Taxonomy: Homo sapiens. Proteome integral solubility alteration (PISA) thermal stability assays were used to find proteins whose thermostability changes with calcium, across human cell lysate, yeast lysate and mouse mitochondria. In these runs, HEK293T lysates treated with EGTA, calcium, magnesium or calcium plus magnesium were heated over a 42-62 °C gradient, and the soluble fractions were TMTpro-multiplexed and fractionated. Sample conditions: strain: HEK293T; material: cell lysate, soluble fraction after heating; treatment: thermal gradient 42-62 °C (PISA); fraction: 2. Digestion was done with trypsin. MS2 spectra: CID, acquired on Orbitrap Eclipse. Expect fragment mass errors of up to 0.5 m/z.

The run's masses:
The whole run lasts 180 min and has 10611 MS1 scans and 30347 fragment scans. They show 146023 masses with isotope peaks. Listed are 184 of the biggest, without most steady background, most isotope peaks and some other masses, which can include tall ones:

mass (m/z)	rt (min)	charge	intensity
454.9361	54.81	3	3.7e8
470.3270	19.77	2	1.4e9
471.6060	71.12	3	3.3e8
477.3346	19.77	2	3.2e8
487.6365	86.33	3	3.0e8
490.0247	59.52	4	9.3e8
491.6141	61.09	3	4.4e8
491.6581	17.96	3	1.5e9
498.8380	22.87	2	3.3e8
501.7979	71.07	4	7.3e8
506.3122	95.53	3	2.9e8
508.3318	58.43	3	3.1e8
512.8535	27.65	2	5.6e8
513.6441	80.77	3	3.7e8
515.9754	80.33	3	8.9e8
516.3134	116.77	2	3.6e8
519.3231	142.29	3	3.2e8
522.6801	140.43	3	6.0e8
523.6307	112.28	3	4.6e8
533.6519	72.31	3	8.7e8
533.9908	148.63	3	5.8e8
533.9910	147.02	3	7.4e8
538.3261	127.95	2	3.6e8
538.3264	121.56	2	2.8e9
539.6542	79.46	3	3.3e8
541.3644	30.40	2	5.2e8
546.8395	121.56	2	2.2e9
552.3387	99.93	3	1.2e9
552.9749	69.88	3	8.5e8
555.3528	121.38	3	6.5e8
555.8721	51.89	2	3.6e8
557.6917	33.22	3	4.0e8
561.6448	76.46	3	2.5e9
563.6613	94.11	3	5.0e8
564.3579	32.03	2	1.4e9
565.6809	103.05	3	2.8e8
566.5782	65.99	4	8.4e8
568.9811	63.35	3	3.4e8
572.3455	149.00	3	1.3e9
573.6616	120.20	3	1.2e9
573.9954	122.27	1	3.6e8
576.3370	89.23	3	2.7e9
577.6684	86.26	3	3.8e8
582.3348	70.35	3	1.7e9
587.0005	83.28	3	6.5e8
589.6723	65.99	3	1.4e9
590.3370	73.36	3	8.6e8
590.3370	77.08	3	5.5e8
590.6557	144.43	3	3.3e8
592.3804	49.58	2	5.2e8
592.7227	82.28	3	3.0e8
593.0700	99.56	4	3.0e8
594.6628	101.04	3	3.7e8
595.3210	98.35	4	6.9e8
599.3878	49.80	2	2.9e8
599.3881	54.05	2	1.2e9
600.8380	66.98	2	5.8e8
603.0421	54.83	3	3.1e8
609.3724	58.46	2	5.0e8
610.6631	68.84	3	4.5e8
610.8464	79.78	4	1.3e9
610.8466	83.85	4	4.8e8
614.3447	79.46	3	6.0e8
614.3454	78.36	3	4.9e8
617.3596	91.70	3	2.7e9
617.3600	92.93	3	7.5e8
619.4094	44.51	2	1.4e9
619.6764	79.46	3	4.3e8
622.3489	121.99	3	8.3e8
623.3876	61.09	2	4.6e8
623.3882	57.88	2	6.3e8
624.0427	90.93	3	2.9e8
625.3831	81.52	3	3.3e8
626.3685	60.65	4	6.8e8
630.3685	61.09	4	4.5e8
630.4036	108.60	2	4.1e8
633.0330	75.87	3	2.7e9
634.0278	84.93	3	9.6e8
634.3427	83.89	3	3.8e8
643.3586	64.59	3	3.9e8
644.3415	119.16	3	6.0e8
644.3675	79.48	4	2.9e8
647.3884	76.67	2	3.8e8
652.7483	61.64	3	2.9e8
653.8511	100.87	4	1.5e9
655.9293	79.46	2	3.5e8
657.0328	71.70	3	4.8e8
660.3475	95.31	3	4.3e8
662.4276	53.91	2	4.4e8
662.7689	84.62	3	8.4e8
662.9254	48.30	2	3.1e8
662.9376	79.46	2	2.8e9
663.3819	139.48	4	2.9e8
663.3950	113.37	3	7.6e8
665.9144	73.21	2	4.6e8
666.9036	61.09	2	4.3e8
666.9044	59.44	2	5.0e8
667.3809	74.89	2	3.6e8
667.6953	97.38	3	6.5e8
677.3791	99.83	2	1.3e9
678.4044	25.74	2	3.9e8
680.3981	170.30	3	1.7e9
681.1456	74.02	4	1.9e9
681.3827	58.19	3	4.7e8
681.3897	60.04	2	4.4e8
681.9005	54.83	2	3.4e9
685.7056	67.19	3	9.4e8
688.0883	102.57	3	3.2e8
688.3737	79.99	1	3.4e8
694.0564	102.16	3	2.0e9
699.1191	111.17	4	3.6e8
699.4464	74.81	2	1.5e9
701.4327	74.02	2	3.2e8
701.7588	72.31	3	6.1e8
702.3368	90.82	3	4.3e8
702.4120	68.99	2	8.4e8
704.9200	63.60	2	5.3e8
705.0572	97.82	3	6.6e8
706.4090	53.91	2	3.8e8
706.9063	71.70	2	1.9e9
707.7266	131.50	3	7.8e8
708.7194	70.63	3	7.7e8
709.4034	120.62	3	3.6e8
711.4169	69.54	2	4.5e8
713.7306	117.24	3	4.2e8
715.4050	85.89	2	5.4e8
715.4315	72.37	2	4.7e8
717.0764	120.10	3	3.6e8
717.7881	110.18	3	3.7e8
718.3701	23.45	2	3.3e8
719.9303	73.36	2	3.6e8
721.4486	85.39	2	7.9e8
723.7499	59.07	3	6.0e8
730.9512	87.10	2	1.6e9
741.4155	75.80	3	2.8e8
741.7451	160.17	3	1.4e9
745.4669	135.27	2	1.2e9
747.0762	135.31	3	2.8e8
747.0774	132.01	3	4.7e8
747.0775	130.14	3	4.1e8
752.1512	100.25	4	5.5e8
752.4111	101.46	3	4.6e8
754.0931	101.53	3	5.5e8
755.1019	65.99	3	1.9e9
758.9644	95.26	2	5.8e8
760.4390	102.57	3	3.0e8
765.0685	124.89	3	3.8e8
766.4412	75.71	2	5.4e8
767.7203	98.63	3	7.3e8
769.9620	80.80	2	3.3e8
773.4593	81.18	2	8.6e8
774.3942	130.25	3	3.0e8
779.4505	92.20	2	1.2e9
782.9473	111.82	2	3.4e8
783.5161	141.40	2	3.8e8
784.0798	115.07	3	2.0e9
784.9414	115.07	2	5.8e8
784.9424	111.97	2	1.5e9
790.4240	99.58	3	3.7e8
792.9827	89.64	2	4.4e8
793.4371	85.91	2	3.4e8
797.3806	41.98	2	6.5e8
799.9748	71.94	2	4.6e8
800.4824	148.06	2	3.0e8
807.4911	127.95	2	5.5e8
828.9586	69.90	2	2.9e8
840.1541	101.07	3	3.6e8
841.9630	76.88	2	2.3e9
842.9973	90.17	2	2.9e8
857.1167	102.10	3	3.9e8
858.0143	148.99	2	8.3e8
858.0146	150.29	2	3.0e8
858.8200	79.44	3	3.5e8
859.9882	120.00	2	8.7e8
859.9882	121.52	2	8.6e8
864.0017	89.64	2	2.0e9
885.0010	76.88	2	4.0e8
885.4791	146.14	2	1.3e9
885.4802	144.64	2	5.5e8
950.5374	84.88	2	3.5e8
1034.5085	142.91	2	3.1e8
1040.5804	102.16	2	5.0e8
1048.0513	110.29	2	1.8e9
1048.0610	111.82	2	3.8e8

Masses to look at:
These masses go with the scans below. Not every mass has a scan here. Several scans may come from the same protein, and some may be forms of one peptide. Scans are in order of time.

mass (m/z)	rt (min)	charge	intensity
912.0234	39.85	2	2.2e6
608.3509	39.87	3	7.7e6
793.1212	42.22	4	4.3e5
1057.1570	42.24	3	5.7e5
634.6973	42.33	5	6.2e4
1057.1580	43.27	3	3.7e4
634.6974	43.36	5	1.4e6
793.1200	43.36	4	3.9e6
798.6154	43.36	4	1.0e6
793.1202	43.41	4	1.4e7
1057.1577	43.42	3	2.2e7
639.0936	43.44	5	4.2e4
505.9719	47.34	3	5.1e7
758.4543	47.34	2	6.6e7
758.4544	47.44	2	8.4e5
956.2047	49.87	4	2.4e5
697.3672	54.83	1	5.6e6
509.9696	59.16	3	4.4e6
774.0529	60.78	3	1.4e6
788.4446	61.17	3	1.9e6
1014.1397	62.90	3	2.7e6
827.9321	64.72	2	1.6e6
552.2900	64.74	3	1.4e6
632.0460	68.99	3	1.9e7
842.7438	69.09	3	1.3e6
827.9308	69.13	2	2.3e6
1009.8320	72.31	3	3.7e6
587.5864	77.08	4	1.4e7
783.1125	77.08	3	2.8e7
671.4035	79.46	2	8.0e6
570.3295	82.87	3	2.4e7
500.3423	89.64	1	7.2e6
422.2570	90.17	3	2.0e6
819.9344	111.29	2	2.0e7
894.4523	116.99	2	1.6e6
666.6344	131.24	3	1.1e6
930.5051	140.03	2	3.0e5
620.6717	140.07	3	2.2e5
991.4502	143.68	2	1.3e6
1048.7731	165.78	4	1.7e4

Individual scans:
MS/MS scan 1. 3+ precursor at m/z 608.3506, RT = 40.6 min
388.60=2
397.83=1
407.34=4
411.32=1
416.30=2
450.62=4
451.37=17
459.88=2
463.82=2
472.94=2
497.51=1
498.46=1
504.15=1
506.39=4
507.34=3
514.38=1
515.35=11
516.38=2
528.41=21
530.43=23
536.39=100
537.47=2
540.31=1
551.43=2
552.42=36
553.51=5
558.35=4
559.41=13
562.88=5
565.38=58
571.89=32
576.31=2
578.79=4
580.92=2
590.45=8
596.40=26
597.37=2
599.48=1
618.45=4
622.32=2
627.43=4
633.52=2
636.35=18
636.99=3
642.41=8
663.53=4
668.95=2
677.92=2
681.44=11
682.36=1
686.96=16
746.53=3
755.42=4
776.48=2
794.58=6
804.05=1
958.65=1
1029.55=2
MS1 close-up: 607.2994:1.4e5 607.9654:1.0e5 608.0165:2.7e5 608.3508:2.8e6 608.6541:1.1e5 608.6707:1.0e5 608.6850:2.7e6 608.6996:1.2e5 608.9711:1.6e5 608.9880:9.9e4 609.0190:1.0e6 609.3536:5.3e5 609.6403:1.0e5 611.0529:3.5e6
Call: [+42.0106]-SSPPEGK[+304.2071]LETK[+304.2071]
How sure: almost certain
Peaks accounted for: 451.37 is y1, 515.35 is b7^2, 530.43 is y9-18^3, 536.39 is y9^3, 540.31 is b5, 552.42 is y2, 553.51 is y2 M+1, 565.38 is y10^3, 571.89 is b8^2, 636.35 is b9^2, 642.41 is y6^2, 663.53 is y3-18, 681.44 is y3, 682.36 is y3 M+1, 686.96 is b10^2, 755.42 is y8^2, 776.48 is y4-18, 794.58 is y4, 1029.55 is b7

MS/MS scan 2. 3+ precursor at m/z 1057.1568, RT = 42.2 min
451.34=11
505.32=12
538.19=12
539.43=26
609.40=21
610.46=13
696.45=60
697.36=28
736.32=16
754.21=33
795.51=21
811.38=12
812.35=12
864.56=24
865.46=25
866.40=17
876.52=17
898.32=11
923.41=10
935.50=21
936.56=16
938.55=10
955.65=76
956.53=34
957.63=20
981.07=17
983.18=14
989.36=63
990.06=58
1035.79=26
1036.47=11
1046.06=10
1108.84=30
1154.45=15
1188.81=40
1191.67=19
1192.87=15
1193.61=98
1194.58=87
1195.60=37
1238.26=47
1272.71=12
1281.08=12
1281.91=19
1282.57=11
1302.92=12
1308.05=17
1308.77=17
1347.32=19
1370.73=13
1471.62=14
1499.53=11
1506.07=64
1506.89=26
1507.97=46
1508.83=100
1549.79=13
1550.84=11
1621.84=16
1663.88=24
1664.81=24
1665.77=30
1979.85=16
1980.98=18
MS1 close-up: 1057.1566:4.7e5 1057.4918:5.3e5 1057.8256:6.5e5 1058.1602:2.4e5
Call: [+304.2071]-AETEEAEEPEEDGEEHVC[+57.0215]VSASK[+304.2071]
How sure: almost certain
Peaks accounted for: 451.34 is y1, 505.32 is b2, 609.40 is y3, 696.45 is y4, 697.36 is y4 M+1, 754.21 is y11^2, 795.51 is y5, 811.38 is y12^2, 864.56 is b5, 935.50 is b6, 936.56 is b6 M+1, 938.55 is y6-17, 955.65 is y6, 956.53 is y6 M+1, 989.36 is y15^2, 990.06 is b15^2, 1191.67 is y8, 1192.87 is y8 M+1, 1193.61 is b8, 1194.58 is b8 M+1, 1281.08 is b20^2, 1282.57 is y20^2, 1621.84 is y12, 1663.88 is b12, 1664.81 is b12 M+1

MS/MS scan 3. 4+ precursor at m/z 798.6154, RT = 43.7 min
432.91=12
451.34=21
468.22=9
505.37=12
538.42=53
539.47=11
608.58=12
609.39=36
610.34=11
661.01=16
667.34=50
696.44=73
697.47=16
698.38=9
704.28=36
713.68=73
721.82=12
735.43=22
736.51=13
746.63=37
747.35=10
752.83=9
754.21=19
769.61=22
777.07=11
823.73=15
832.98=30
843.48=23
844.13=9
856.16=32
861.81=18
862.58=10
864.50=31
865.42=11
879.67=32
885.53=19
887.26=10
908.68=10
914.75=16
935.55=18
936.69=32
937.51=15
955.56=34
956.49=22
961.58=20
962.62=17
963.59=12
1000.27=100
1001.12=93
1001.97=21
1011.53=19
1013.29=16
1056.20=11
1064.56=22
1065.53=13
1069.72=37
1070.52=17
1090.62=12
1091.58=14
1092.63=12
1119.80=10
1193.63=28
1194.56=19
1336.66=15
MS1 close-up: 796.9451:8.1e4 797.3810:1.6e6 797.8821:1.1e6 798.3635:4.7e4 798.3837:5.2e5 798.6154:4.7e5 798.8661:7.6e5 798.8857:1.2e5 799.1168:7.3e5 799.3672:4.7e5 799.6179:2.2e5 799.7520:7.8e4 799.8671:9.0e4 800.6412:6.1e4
Relative to scan 2, the neutral mass is about 21.98 Da heavier. Shared peaks include that scan's b5, b6, b8, y1, y3, y4, y6 and y11^2. Shifted by that mass, divided by the ion's charge: that scan's y15^2 to 1000.27.
Call: [+304.2071]-AETEEAEEPEEDGEEHVC[+57.0215]VSASK[+304.2071] and a sodium ion in place of a proton (+21.982 Da), position not fixed by the fragments
How sure: highly likely
Peaks accounted for: 451.34 is y1, 505.37 is b2, 538.42 is y2, 539.47 is y2 M+1, 609.39 is y3, 610.34 is y3 M+1, 667.34 is y15^3, 696.44 is y4, 697.47 is y4 M+1, 735.43 is b4, 736.51 is b4 M+1, 754.21 is y11^2, 777.07 is b11-18^2 or y18^3, 843.48 is b12^2, 864.50 is b5, 865.42 is b5 M+1, 935.55 is b6, 936.69 is b14^2, 955.56 is y6, 956.49 is y6 M+1, 1000.27 is y15^2, 1064.56 is b7 or y16^2, 1069.72 is b16^2, 1193.63 is b8, 1194.56 is b8 M+1

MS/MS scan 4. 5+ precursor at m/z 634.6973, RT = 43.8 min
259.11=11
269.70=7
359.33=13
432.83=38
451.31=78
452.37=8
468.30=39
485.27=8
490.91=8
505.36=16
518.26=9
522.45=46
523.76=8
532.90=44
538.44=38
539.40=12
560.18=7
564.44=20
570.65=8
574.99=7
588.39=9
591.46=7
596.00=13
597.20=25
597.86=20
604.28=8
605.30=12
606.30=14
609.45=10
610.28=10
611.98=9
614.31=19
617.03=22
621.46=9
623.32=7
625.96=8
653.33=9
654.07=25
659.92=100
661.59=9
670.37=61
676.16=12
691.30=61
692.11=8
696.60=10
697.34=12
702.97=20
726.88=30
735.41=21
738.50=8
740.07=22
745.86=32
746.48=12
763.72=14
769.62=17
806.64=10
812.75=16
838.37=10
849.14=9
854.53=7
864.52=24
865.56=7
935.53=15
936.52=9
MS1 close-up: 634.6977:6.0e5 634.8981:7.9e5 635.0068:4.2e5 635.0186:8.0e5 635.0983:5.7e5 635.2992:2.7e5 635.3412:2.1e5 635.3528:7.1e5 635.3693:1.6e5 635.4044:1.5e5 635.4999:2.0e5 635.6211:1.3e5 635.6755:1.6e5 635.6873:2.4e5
The same neutral mass as scan 2, in a different charge state, but 2 min later. Recurring here: scan 2's b2, b5, b6, y1, y3 and y4.
Call: [+304.2071]-AETEEAEEPEEDGEEHVC[+57.0215]VSASK[+304.2071]
How sure: almost certain
Peaks accounted for: 269.70 is y2^2, 451.31 is y1, 452.37 is y1 M+1, 468.30 is b6^2, 505.36 is b2, 538.44 is y2, 539.40 is y2 M+1, 588.39 is b3-18, 591.46 is y3-18, 606.30 is b3, 609.45 is y3, 659.92 is y15^3, 696.60 is y4, 735.41 is b4, 745.86 is y17^3, 812.75 is y19^3, 864.52 is b5, 865.56 is b5 M+1, 935.53 is b6, 936.52 is b6 M+1

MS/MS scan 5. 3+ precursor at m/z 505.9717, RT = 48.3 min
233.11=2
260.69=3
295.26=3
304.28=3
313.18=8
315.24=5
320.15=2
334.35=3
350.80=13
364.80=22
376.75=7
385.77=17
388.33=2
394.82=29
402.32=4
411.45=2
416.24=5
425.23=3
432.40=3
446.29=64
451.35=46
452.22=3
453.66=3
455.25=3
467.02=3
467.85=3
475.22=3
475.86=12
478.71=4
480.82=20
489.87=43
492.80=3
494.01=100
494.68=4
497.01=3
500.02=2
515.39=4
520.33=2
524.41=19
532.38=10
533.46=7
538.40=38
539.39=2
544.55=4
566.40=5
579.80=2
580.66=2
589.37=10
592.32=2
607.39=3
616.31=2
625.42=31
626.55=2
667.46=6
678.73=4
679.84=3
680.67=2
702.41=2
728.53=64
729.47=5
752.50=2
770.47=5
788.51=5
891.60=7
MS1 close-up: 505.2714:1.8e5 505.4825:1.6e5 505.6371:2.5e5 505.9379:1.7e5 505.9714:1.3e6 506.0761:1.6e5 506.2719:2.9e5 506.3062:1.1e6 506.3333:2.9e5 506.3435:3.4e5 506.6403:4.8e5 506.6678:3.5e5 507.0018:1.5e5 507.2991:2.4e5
Call: [+304.2071]-GIGPVYSSK[+304.2071]
How sure: almost certain
Peaks accounted for: 315.24 is b4^2, 334.35 is a1, 364.80 is b5^2, 385.77 is y4-18^2, 394.82 is y4^2, 446.29 is b6^2, 451.35 is y1, 452.22 is y1 M+1, 480.82 is b7-18^2, 489.87 is b7^2, 492.80 is y6^2, 524.41 is b8-18^2, 532.38 is b3, 538.40 is y2, 539.39 is y2 M+1, 607.39 is y3-18, 625.42 is y3, 626.55 is y3 M+1, 728.53 is b5, 729.47 is b5 M+1, 788.51 is y4, 891.60 is b6

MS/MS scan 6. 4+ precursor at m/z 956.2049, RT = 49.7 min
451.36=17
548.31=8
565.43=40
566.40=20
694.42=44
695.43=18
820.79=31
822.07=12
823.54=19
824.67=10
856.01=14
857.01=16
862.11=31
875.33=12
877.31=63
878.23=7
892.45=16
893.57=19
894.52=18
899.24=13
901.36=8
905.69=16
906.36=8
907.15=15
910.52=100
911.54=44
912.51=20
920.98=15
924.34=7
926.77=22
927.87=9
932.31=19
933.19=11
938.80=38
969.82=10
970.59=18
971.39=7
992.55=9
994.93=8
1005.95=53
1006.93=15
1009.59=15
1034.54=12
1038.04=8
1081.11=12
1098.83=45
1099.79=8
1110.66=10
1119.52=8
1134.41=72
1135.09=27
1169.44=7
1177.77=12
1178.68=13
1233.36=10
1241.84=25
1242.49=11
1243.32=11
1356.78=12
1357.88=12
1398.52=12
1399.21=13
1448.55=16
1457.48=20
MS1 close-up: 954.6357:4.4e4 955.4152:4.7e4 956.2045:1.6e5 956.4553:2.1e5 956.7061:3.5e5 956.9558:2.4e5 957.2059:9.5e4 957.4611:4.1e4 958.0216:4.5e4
Call: [+304.2071]-ETTYTEQSHEELGEAGEASQTETVSEENK[+304.2071]
How sure: almost certain
Peaks accounted for: 451.36 is y1, 548.31 is y2-17, 565.43 is y2, 566.40 is y2 M+1, 694.42 is y3, 695.43 is y3 M+1, 820.79 is b11^2, 823.54 is y4, 824.67 is y4 M+1, 877.31 is b12^2, 905.69 is b13^2, 907.15 is y14^2, 910.52 is y5, 911.54 is y5 M+1, 992.55 is y6-17, 1005.95 is b15^2, 1009.59 is y6, 1098.83 is b17^2, 1110.66 is y7, 1134.41 is b18^2, 1177.77 is b19^2, 1241.84 is b20^2, 1356.78 is b22^2

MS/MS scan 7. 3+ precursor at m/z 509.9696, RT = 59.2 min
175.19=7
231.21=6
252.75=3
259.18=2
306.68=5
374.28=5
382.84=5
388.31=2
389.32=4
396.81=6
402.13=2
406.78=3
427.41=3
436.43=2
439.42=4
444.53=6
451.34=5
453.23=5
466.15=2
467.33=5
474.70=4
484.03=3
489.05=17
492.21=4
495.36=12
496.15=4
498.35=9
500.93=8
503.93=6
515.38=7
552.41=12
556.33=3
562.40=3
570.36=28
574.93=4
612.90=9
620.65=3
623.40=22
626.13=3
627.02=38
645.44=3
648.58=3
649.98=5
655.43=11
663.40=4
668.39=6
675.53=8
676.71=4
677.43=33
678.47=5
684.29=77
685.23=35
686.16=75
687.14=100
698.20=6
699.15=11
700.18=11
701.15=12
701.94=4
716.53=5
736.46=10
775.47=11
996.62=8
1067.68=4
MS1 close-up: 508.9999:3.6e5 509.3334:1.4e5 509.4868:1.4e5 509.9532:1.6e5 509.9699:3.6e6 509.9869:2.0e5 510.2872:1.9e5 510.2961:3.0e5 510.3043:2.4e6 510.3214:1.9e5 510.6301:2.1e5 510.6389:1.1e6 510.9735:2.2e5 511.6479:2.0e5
Call: [+304.2071]-RAPYIAYLTR
How sure: almost certain
Peaks accounted for: 175.19 is y1, 231.21 is b1^2, 259.18 is y2-17, 389.32 is y3, 396.81 is b4^2, 489.05 is b6^2, 515.38 is b2-17, 552.41 is y4, 570.36 is b7^2, 623.40 is y5, 627.02 is b8^2, 677.43 is b9^2, 736.46 is y6, 775.47 is b4-17, 996.62 is y8, 1067.68 is y9

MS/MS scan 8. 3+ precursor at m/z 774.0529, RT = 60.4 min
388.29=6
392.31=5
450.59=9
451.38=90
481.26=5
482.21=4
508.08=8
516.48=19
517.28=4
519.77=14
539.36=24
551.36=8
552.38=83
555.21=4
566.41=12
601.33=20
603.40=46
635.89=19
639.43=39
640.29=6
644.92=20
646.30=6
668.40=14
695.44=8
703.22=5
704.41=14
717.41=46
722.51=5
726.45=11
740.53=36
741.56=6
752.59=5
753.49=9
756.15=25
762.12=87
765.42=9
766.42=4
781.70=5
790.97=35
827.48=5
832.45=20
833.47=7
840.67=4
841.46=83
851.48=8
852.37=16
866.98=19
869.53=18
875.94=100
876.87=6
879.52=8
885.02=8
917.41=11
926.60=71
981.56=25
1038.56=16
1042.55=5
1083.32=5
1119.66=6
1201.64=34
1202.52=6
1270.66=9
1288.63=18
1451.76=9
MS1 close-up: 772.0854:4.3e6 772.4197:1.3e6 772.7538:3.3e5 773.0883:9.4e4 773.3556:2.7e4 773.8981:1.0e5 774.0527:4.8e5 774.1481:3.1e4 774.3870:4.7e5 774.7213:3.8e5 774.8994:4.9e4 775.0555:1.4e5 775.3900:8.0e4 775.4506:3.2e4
Call: [+304.2071]-SFPESEGYSYETSTK[+304.2071]
How sure: almost certain
Peaks accounted for: 392.31 is b1, 451.38 is y1, 519.77 is b7^2, 539.36 is b2, 551.36 is y7-18^2, 552.38 is y2, 601.33 is b8^2, 635.89 is b9-18^2, 639.43 is y3, 640.29 is y3 M+1, 644.92 is b9^2, 717.41 is b10-18^2, 722.51 is y4-18, 740.53 is y4, 741.56 is y4 M+1, 765.42 is b4, 766.42 is b4 M+1, 790.97 is b11^2, 832.45 is b12-18^2, 841.46 is b12^2, 851.48 is y5-18, 869.53 is y5, 875.94 is b13-18^2, 885.02 is b13^2, 926.60 is b14-18^2, 981.56 is b6, 1038.56 is b7, 1119.66 is y7, 1201.64 is b8, 1202.52 is b8 M+1, 1270.66 is b9-18, 1288.63 is b9, 1451.76 is b10 or y10-17

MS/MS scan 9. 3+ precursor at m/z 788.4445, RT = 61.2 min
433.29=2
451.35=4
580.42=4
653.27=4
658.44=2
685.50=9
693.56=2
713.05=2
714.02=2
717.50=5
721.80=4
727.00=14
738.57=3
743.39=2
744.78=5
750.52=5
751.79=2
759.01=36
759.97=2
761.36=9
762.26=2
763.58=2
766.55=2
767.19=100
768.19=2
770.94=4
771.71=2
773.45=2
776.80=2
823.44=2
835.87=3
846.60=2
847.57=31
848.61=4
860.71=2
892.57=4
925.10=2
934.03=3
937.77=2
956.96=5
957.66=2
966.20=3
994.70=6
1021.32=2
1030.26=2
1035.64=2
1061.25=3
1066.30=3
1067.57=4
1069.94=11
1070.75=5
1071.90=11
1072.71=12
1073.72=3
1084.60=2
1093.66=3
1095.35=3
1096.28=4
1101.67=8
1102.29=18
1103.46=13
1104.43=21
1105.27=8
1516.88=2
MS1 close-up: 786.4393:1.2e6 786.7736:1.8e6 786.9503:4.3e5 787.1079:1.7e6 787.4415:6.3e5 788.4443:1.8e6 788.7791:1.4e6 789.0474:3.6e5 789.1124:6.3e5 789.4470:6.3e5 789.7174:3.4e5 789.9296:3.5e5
Call: [+304.2071]-QNM[+15.9949]ENK[+304.2071]FPGLEK[+304.2071]
How sure: almost certain
Peaks accounted for: 451.35 is y1, 580.42 is y2, 685.50 is b6^2, 693.56 is y3, 750.52 is y4, 759.01 is b7^2, 770.94 is y8^2, 823.44 is b4, 847.57 is y5, 848.61 is y5 M+1, 892.57 is b10^2, 966.20 is y11^2, 994.70 is y6, 1516.88 is b7

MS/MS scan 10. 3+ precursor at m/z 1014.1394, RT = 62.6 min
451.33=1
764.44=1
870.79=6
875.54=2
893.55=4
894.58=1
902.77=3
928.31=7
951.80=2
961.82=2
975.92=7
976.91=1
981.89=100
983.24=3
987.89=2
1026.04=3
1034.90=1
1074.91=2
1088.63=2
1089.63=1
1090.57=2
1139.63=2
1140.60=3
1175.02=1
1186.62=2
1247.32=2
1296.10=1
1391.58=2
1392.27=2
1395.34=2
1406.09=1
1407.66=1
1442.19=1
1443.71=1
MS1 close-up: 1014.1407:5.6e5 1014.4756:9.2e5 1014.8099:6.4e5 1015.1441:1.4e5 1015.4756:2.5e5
Call: [+304.2071]-RES[+79.9663]VASGDDRAEEDMDEAIEK[+304.2071]
How sure: about even
Other possibilities: [+304.2071]-RESVAS[+79.9663]GDDRAEEDMDEAIEK[+304.2071] [about even]
Too few site-determining ions to place the modification firmly.
Peaks accounted for (best match): 870.79 is y12^2, 893.55 is y5, 894.58 is y5 M+1, 902.77 is b14-98^2, 928.31 is y13^2, 951.80 is b14^2, 981.89 is precursor-98^3, 1074.91 is b16^2, 1088.63 is b8-98, 1089.63 is b8-98 M+1, 1139.63 is y7, 1186.62 is b8

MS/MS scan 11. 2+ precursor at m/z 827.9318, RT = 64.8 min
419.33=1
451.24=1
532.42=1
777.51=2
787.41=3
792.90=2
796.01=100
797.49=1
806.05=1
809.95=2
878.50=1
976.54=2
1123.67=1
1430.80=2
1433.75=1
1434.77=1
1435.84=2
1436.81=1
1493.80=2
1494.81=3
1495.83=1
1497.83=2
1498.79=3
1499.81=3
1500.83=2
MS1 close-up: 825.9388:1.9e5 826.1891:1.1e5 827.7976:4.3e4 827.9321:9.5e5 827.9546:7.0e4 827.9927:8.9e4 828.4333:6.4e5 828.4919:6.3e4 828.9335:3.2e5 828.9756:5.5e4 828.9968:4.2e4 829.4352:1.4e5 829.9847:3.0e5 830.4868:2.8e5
Call: [+304.2071]-NLM[+15.9949]AQLQETMR
How sure: highly likely
Peaks accounted for: 419.33 is b1, 532.42 is b2, 878.50 is b5

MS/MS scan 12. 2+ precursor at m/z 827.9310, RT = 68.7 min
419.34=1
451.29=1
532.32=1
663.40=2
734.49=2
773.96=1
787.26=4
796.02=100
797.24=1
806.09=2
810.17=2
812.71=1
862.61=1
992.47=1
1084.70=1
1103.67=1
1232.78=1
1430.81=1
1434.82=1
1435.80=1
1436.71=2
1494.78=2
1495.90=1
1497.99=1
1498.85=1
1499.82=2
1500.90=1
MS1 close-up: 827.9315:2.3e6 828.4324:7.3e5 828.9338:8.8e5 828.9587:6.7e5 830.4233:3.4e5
Call: [+304.2071]-NLMAQLQETM[+15.9949]R
How sure: highly likely
Peaks accounted for: 1103.67 is b7

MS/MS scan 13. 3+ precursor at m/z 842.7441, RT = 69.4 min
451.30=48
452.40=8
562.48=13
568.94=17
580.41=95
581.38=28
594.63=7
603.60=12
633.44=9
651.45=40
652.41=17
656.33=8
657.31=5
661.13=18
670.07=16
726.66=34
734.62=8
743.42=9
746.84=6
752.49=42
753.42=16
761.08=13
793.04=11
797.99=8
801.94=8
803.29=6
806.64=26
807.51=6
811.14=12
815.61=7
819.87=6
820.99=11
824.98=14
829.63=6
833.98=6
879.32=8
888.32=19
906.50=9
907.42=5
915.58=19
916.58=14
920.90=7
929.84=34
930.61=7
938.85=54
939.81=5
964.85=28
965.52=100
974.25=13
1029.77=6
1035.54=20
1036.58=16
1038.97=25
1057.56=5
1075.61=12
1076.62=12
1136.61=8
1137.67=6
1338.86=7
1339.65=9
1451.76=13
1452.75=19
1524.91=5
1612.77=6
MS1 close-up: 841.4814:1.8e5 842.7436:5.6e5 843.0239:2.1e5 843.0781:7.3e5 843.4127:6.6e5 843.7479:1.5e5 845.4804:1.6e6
Call: [+304.2071]-STYSYETSDLC[+57.0215]YTAEK[+304.2071]
How sure: almost certain
Peaks accounted for: 451.30 is y1, 452.40 is y1 M+1, 562.48 is y2-18, 568.94 is b7^2, 580.41 is y2, 581.38 is y2 M+1, 603.60 is b8-18^2, 633.44 is y3-18, 651.45 is y3, 656.33 is b3, 661.13 is b9-18^2, 670.07 is b9^2, 726.66 is b10^2, 743.42 is b4, 752.49 is y4, 753.42 is y4 M+1, 801.94 is y11-18^2, 806.64 is b11^2, 811.14 is y11^2, 906.50 is b5, 907.42 is b5 M+1, 915.58 is y5, 929.84 is b13-18^2, 938.85 is b13^2, 974.25 is b14^2, 1035.54 is b6, 1036.58 is b6 M+1, 1057.56 is y6-18, 1075.61 is y6, 1136.61 is b7, 1137.67 is b7 M+1, 1451.76 is b10

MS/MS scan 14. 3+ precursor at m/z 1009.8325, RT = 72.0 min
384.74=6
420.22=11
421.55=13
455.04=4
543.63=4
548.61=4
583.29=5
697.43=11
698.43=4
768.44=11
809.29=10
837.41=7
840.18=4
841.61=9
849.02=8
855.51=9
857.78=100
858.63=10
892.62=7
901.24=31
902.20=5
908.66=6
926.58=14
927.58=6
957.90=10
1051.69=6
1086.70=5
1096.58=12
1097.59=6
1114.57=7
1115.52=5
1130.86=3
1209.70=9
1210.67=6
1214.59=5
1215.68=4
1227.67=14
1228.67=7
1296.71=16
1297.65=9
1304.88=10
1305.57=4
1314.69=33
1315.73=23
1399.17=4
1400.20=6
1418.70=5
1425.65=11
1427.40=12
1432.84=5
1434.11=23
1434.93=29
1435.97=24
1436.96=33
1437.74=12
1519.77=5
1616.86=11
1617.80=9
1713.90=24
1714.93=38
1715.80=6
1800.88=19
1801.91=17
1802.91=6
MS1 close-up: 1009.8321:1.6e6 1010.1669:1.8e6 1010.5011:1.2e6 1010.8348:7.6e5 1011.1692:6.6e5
Call: [+304.2071]-DYNASASTISPPSSMEEDK[+304.2071]FSR
How sure: almost certain
Peaks accounted for: 384.74 is b4^2, 420.22 is b1, 421.55 is y4^2, 583.29 is b2, 697.43 is b3, 698.43 is b3 M+1, 768.44 is b4, 809.29 is y11^2, 837.41 is b5-18, 841.61 is y4, 855.51 is b5, 857.78 is y12^2, 901.24 is y13^2, 926.58 is b6, 927.58 is b6 M+1, 957.90 is y14^2, 1051.69 is y16^2, 1096.58 is b8-18, 1114.57 is b8, 1115.52 is b8 M+1, 1130.86 is y18^2, 1209.70 is b9-18, 1227.67 is b9, 1228.67 is b9 M+1, 1296.71 is b10-18, 1304.88 is y21^2, 1314.69 is b10, 1315.73 is b10 M+1, 1427.40 is b21^2, 1432.84 is y9, 1519.77 is y10, 1616.86 is y11, 1617.80 is y11 M+1, 1713.90 is y12, 1800.88 is y13, 1801.91 is y13 M+1

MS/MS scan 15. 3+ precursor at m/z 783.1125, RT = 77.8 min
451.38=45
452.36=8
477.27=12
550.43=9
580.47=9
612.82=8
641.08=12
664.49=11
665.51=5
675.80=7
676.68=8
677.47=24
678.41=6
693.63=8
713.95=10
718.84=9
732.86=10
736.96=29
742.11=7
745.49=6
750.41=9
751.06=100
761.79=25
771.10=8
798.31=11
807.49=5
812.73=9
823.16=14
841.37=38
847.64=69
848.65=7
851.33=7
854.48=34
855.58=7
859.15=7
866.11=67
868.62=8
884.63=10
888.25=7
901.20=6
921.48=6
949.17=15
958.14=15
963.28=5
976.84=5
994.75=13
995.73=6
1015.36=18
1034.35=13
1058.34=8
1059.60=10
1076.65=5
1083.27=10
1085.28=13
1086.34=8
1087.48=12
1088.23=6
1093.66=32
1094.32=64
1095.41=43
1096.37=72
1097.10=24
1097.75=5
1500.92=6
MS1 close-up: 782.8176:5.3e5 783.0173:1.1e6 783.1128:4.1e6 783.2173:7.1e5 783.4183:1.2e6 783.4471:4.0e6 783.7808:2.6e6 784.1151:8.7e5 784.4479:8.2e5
Relative to scan 9, this peptide measures about 16.00 Da lighter. Shared peaks include that scan's y1, y2, y3, y4, y5, y6 and y8^2. Shifted by that mass, divided by the ion's charge: that scan's b4 to 807.49, b6^2 to 677.47, b7 to 1500.92, b7^2 to 751.06, b10^2 to 884.63.
Call: [+304.2071]-QNMENK[+304.2071]FPGLEK[+304.2071]
How sure: almost certain
Peaks accounted for: 451.38 is y1, 452.36 is y1 M+1, 580.47 is y2, 677.47 is b6^2, 693.63 is y3, 713.95 is y7^2, 742.11 is b7-18^2, 750.41 is y4, 751.06 is b7^2, 771.10 is y8^2, 807.49 is b4, 847.64 is y5, 848.65 is y5 M+1, 884.63 is b10^2, 901.20 is y10^2, 921.48 is b5, 949.17 is b11^2 or y11-18^2, 958.14 is y11^2, 994.75 is y6, 995.73 is y6 M+1, 1500.92 is b7

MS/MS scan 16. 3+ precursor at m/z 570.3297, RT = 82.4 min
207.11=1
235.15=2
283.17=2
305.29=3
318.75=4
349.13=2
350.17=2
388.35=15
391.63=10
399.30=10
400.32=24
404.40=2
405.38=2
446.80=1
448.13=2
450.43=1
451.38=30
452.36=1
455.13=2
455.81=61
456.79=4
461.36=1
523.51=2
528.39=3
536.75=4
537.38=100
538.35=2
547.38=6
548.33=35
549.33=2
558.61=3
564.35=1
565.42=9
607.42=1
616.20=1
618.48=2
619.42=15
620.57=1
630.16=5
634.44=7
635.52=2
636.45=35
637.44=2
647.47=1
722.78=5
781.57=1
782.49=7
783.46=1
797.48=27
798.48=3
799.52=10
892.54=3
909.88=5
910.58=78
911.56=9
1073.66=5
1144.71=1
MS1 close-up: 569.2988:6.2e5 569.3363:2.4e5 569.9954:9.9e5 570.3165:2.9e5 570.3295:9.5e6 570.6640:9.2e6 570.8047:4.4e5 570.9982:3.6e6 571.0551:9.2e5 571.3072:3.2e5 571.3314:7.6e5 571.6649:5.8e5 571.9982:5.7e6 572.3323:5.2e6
Call: [+304.2071]-VTEYLYANK[+304.2071]
How sure: almost certain
Peaks accounted for: 283.17 is y2^2, 318.75 is y3^2, 399.30 is b4^2, 400.32 is y4^2, 451.38 is y1, 452.36 is y1 M+1, 455.81 is b5^2, 528.39 is b6-18^2, 537.38 is b6^2, 547.38 is y2-18, 548.33 is y2-17, 549.33 is y2-17 M+1, 565.42 is y2, 618.48 is y3-18, 619.42 is y3-17, 620.57 is y3-17 M+1, 630.16 is b8^2, 634.44 is b3, 635.52 is b3 M+1, 636.45 is y3, 637.44 is y3 M+1, 782.49 is y4-17, 783.46 is y4-17 M+1, 797.48 is b4, 798.48 is b4 M+1, 799.52 is y4, 892.54 is b5-18, 910.58 is b5, 911.56 is b5 M+1, 1073.66 is b6, 1144.71 is b7

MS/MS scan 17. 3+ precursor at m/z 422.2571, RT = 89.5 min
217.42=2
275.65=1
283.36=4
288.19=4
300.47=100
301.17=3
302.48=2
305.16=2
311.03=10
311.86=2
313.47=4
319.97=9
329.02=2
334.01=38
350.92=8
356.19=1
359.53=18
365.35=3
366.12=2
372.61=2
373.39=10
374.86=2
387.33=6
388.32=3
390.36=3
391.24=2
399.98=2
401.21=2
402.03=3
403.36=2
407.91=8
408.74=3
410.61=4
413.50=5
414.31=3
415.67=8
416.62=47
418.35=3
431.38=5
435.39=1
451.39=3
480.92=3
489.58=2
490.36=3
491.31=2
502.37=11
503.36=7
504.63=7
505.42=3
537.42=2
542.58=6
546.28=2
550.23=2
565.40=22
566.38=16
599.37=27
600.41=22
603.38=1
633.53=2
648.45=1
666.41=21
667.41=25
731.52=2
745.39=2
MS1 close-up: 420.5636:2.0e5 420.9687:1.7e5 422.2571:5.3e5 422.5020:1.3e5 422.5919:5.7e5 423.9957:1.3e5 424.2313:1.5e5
Call: [+304.2071]-LFTPDVIR
How sure: almost certain
Peaks accounted for: 288.19 is y2, 300.47 is y5^2, 334.01 is b3^2, 350.92 is y6^2, 373.39 is b4-18^2, 387.33 is y3, 390.36 is a1, 416.62 is precursor-18^3, 418.35 is b1, 502.37 is y4, 565.40 is b2, 599.37 is y5, 666.41 is b3

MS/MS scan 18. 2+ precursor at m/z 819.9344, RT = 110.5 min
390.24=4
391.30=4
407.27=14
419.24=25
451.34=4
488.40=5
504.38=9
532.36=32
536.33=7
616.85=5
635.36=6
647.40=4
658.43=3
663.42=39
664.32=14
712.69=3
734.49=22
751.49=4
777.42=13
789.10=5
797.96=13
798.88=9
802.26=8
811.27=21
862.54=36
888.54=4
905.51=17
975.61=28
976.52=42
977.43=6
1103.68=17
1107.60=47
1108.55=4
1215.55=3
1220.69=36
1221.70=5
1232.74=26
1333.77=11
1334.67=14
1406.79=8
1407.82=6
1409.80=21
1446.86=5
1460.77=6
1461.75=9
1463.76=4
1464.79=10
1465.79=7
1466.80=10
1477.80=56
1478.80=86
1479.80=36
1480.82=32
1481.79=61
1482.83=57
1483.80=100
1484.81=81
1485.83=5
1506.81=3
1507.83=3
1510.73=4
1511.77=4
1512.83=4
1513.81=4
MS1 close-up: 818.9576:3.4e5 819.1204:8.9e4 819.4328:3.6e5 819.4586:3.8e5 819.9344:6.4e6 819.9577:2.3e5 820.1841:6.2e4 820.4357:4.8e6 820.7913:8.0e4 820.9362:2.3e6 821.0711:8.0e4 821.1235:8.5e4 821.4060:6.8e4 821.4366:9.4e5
Compared with scan 11, this peptide measures about 15.99 Da lighter. Recurring here: scan 11's b1 and b2. Shifted by that mass: scan 11's b5 to 862.54.
Call: [+304.2071]-NLMAQLQETMR
How sure: almost certain
Peaks accounted for: 390.24 is y3-17, 391.30 is a1, 407.27 is y3, 419.24 is b1, 504.38 is a2, 532.36 is b2, 536.33 is y4, 635.36 is a3, 647.40 is y5-17, 663.42 is b3, 664.32 is y5, 734.49 is b4, 777.42 is y6, 811.27 is precursor-18^2, 862.54 is b5, 888.54 is y7-17, 905.51 is y7, 975.61 is b6, 976.52 is y8, 977.43 is y8 M+1, 1103.68 is b7, 1107.60 is y9, 1108.55 is y9 M+1, 1220.69 is y10, 1221.70 is y10 M+1, 1232.74 is b8, 1333.77 is b9, 1446.86 is b10-18, 1464.79 is b10, 1465.79 is b10 M+1

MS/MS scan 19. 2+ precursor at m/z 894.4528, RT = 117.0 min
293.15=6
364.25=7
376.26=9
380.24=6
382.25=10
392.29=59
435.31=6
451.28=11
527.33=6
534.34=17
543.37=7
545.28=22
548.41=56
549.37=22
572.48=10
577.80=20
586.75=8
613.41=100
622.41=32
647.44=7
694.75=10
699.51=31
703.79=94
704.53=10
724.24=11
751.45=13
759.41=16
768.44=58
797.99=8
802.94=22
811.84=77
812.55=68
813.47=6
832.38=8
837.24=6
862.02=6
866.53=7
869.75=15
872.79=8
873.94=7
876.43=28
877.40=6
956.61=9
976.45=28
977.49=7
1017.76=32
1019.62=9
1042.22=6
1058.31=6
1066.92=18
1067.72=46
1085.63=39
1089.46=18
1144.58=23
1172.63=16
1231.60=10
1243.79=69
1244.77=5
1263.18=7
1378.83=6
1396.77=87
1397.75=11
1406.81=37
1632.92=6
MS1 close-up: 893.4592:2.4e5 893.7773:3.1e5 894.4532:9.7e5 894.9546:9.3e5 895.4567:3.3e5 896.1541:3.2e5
Call: [+304.2071]-SPPLIGSESAYESF
How sure: almost certain
Peaks accounted for: 382.25 is y3, 392.29 is b1, 527.33 is y4-18, 545.28 is y4, 699.51 is b4, 812.55 is b5, 813.47 is b5 M+1, 832.38 is y7, 869.75 is b6, 956.61 is b7, 976.45 is y9, 977.49 is y9 M+1, 1067.72 is b8-18, 1085.63 is b8, 1089.46 is y10, 1172.63 is b9, 1243.79 is b10, 1244.77 is b10 M+1, 1396.77 is y13, 1397.75 is y13 M+1, 1406.81 is b11

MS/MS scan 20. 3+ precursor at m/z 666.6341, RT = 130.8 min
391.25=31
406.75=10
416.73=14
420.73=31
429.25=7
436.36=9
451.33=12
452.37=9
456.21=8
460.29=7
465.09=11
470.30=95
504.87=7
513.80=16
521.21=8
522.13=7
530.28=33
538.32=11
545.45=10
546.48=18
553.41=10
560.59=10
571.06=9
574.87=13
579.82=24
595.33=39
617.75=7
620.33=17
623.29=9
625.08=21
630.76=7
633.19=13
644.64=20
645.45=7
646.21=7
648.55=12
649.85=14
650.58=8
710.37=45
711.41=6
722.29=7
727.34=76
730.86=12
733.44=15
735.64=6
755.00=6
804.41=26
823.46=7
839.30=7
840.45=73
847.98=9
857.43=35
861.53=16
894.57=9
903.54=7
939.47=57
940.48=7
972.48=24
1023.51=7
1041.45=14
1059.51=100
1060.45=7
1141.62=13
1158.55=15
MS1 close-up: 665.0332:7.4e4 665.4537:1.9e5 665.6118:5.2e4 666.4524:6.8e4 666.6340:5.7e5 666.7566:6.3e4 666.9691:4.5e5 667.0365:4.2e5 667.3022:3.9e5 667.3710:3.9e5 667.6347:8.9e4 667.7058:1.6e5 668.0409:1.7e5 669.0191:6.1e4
Call: [+304.2071]-M[+15.9949]C[+57.0215]DLVSDFDGFSER
How sure: almost certain
Peaks accounted for: 391.25 is y3, 429.25 is y7^2, 470.30 is b5^2, 530.28 is y9^2, 538.32 is y4, 579.82 is y10^2, 595.33 is y5, 710.37 is y6, 711.41 is y6 M+1, 727.34 is b3, 730.86 is b10^2, 804.41 is b11^2, 840.45 is b4, 847.98 is b12^2, 857.43 is y7, 903.54 is b13-18^2, 939.47 is b5, 940.48 is b5 M+1, 972.48 is y8, 1041.45 is y9-18, 1059.51 is y9, 1060.45 is y9 M+1, 1141.62 is b7, 1158.55 is y10

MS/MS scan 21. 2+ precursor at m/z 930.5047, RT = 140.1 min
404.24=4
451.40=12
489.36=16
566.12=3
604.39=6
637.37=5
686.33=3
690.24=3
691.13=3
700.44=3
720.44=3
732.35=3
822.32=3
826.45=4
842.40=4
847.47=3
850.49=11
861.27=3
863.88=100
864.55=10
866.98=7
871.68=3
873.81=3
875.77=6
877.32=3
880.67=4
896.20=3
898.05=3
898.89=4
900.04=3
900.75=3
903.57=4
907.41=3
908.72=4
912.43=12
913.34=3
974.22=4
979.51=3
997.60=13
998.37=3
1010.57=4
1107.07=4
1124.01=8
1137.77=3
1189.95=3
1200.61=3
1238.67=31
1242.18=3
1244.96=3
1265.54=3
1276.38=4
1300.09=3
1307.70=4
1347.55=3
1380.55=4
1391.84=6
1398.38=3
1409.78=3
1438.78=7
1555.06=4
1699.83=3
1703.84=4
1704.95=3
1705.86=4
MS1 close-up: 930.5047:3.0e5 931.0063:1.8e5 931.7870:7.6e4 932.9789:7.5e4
Call: [+304.2071]-VW[+31.9898]DLFPEADK[+304.2071]
How sure: highly likely
Peaks accounted for: 404.24 is b1, 451.40 is y1, 604.39 is b2-18, 637.37 is y3, 850.49 is b4, 979.51 is b5-18, 997.60 is b5, 1010.57 is y6, 1238.67 is y8, 1391.84 is b9-18, 1409.78 is b9, 1438.78 is y9-18

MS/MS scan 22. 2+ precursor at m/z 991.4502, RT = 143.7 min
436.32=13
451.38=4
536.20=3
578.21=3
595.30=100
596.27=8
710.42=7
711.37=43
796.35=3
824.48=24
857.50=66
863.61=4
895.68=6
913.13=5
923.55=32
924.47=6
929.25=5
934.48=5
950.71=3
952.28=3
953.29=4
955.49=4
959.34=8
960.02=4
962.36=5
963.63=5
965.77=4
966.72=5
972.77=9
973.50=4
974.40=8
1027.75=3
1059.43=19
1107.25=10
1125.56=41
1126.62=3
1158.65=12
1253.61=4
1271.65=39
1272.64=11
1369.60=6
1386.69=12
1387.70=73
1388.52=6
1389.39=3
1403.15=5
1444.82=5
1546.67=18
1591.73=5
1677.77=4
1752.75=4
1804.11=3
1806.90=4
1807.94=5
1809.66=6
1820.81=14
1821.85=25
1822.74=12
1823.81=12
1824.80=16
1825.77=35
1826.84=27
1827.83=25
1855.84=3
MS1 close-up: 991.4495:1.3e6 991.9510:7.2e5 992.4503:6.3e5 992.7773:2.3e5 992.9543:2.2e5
Relative to scan 20, the neutral mass is about 15.99 Da lighter. Recurring here: scan 20's y5, y6, y7, y9 and y10. Shifted by that mass: scan 20's b3 to 711.37, b4 to 824.48, b5 to 923.55, b7 to 1125.56.
Call: [+304.2071]-MC[+57.0215]DLVSDFDGFSER
How sure: almost certain
Peaks accounted for: 436.32 is b1, 595.30 is y5, 710.42 is y6, 711.37 is b3, 824.48 is b4, 857.50 is y7, 923.55 is b5, 924.47 is b5 M+1, 955.49 is y8-17, 1059.43 is y9, 1125.56 is b7, 1126.62 is b7 M+1, 1158.65 is y10, 1253.61 is y11-18, 1271.65 is y11, 1386.69 is y12, 1387.70 is b9, 1388.52 is b9 M+1, 1444.82 is b10, 1546.67 is y13, 1591.73 is b11, 1807.94 is b13

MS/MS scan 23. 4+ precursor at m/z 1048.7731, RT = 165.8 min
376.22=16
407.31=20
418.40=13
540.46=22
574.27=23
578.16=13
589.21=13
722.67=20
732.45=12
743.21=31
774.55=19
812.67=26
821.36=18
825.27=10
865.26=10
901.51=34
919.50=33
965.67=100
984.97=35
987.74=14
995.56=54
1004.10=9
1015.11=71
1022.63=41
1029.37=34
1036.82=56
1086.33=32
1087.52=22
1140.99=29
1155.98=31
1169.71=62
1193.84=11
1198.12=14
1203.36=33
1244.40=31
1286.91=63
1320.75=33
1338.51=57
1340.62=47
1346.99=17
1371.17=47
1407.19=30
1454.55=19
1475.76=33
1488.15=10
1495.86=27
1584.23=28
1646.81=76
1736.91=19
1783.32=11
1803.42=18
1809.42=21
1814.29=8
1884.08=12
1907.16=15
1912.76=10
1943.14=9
Call: no reliable match

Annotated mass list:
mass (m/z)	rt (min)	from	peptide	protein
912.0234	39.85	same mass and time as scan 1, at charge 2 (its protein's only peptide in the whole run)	[+42.0106]-SSPPEGK[+304.2071]LETK[+304.2071]	DAP (rests on one peptide)
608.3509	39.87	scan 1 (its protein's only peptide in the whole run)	[+42.0106]-SSPPEGK[+304.2071]LETK[+304.2071]	DAP (rests on one peptide)
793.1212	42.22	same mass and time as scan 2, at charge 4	[+304.2071]-AETEEAEEPEEDGEEHVC[+57.0215]VSASK[+304.2071]	MAP1B
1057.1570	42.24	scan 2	[+304.2071]-AETEEAEEPEEDGEEHVC[+57.0215]VSASK[+304.2071]	MAP1B
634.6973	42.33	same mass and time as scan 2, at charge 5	[+304.2071]-AETEEAEEPEEDGEEHVC[+57.0215]VSASK[+304.2071]	MAP1B
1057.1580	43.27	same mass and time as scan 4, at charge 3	[+304.2071]-AETEEAEEPEEDGEEHVC[+57.0215]VSASK[+304.2071]	MAP1B
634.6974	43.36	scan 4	[+304.2071]-AETEEAEEPEEDGEEHVC[+57.0215]VSASK[+304.2071]	MAP1B
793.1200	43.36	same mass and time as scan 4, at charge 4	[+304.2071]-AETEEAEEPEEDGEEHVC[+57.0215]VSASK[+304.2071]	MAP1B
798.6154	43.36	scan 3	[+304.2071]-AETEEAEEPEEDGEEHVC[+57.0215]VSASK[+304.2071] with a sodium ion in place of a proton (+21.982 Da) (unlocalised)	MAP1B
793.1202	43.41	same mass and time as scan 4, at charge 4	[+304.2071]-AETEEAEEPEEDGEEHVC[+57.0215]VSASK[+304.2071]	MAP1B
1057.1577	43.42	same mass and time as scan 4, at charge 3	[+304.2071]-AETEEAEEPEEDGEEHVC[+57.0215]VSASK[+304.2071]	MAP1B
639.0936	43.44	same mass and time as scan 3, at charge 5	[+304.2071]-AETEEAEEPEEDGEEHVC[+57.0215]VSASK[+304.2071] + a sodium ion in place of a proton (+21.982 Da) (site open)	MAP1B
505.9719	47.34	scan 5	[+304.2071]-GIGPVYSSK[+304.2071]	ADSS2
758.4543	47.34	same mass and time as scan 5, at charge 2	[+304.2071]-GIGPVYSSK[+304.2071]	ADSS2
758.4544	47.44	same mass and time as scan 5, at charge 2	[+304.2071]-GIGPVYSSK[+304.2071]	ADSS2
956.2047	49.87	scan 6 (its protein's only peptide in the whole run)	[+304.2071]-ETTYTEQSHEELGEAGEASQTETVSEENK[+304.2071]	OSBPL8 (rests on one peptide)
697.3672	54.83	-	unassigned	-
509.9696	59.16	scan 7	[+304.2071]-RAPYIAYLTR	GAPVD1
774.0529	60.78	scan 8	[+304.2071]-SFPESEGYSYETSTK[+304.2071]	MAP1B
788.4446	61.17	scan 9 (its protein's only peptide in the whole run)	[+304.2071]-QNM[+15.9949]ENK[+304.2071]FPGLEK[+304.2071]	INPP1 (rests on one peptide)
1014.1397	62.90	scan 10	[+304.2071]-RES[+79.9663]VASGDDRAEEDMDEAIEK[+304.2071] (site uncertain)	MAP1B
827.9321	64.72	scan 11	[+304.2071]-NLM[+15.9949]AQLQETMR	GAPVD1
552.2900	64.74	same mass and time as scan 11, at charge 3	[+304.2071]-NLM[+15.9949]AQLQETMR	GAPVD1
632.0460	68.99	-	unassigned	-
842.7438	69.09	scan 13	[+304.2071]-STYSYETSDLC[+57.0215]YTAEK[+304.2071]	MAP1B
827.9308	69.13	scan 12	[+304.2071]-NLMAQLQETM[+15.9949]R	GAPVD1
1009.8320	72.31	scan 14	[+304.2071]-DYNASASTISPPSSMEEDK[+304.2071]FSR	MAP1B
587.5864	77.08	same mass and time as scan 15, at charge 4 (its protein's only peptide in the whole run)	[+304.2071]-QNMENK[+304.2071]FPGLEK[+304.2071]	INPP1 (rests on one peptide)
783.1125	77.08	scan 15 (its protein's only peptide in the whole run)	[+304.2071]-QNMENK[+304.2071]FPGLEK[+304.2071]	INPP1 (rests on one peptide)
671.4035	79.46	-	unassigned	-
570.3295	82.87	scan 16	[+304.2071]-VTEYLYANK[+304.2071]	ME2
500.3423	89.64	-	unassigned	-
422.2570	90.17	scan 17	[+304.2071]-LFTPDVIR	ME2
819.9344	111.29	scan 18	[+304.2071]-NLMAQLQETMR	GAPVD1
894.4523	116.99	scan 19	[+304.2071]-SPPLIGSESAYESF	MAP1B
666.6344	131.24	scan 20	[+304.2071]-M[+15.9949]C[+57.0215]DLVSDFDGFSER	ADSS2
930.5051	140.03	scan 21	[+304.2071]-VW[+31.9898]DLFPEADK[+304.2071]	EIF3C (or a close relative)
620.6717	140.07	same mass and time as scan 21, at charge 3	[+304.2071]-VW[+31.9898]DLFPEADK[+304.2071]	EIF3C (or a close relative)
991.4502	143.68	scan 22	[+304.2071]-MC[+57.0215]DLVSDFDGFSER	ADSS2
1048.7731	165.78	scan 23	unassigned	-

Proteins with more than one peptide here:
- Scans 2, 3, 4, 8, 10, 13, 14 and 19: 6 peptides of Microtubule-associated protein 1B (MAP1B, P46821). These scans cover residues 946-968, 990-1010, 1199-1220, 1400-1413, 2016-2030 and 2055-2070 of its 2468 residues.
- Scans 5, 20 and 22: 2 peptides of Adenylosuccinate synthetase isozyme 2 (ADSS2, P30520). These scans cover residues 165-173 and 181-194 of its 456 residues.
- Scans 7, 11, 12 and 18: 2 peptides of GTPase-activating protein and VPS9 domain-containing protein 1 (GAPVD1, Q14C86). These scans cover residues 1176-1186 and 1210-1219 of its 1478 residues.
- Scans 16 and 17: 2 peptides of NAD-dependent malic enzyme, mitochondrial (ME2, P23368). These scans cover residues 398-405 and 530-538 of its 584 residues.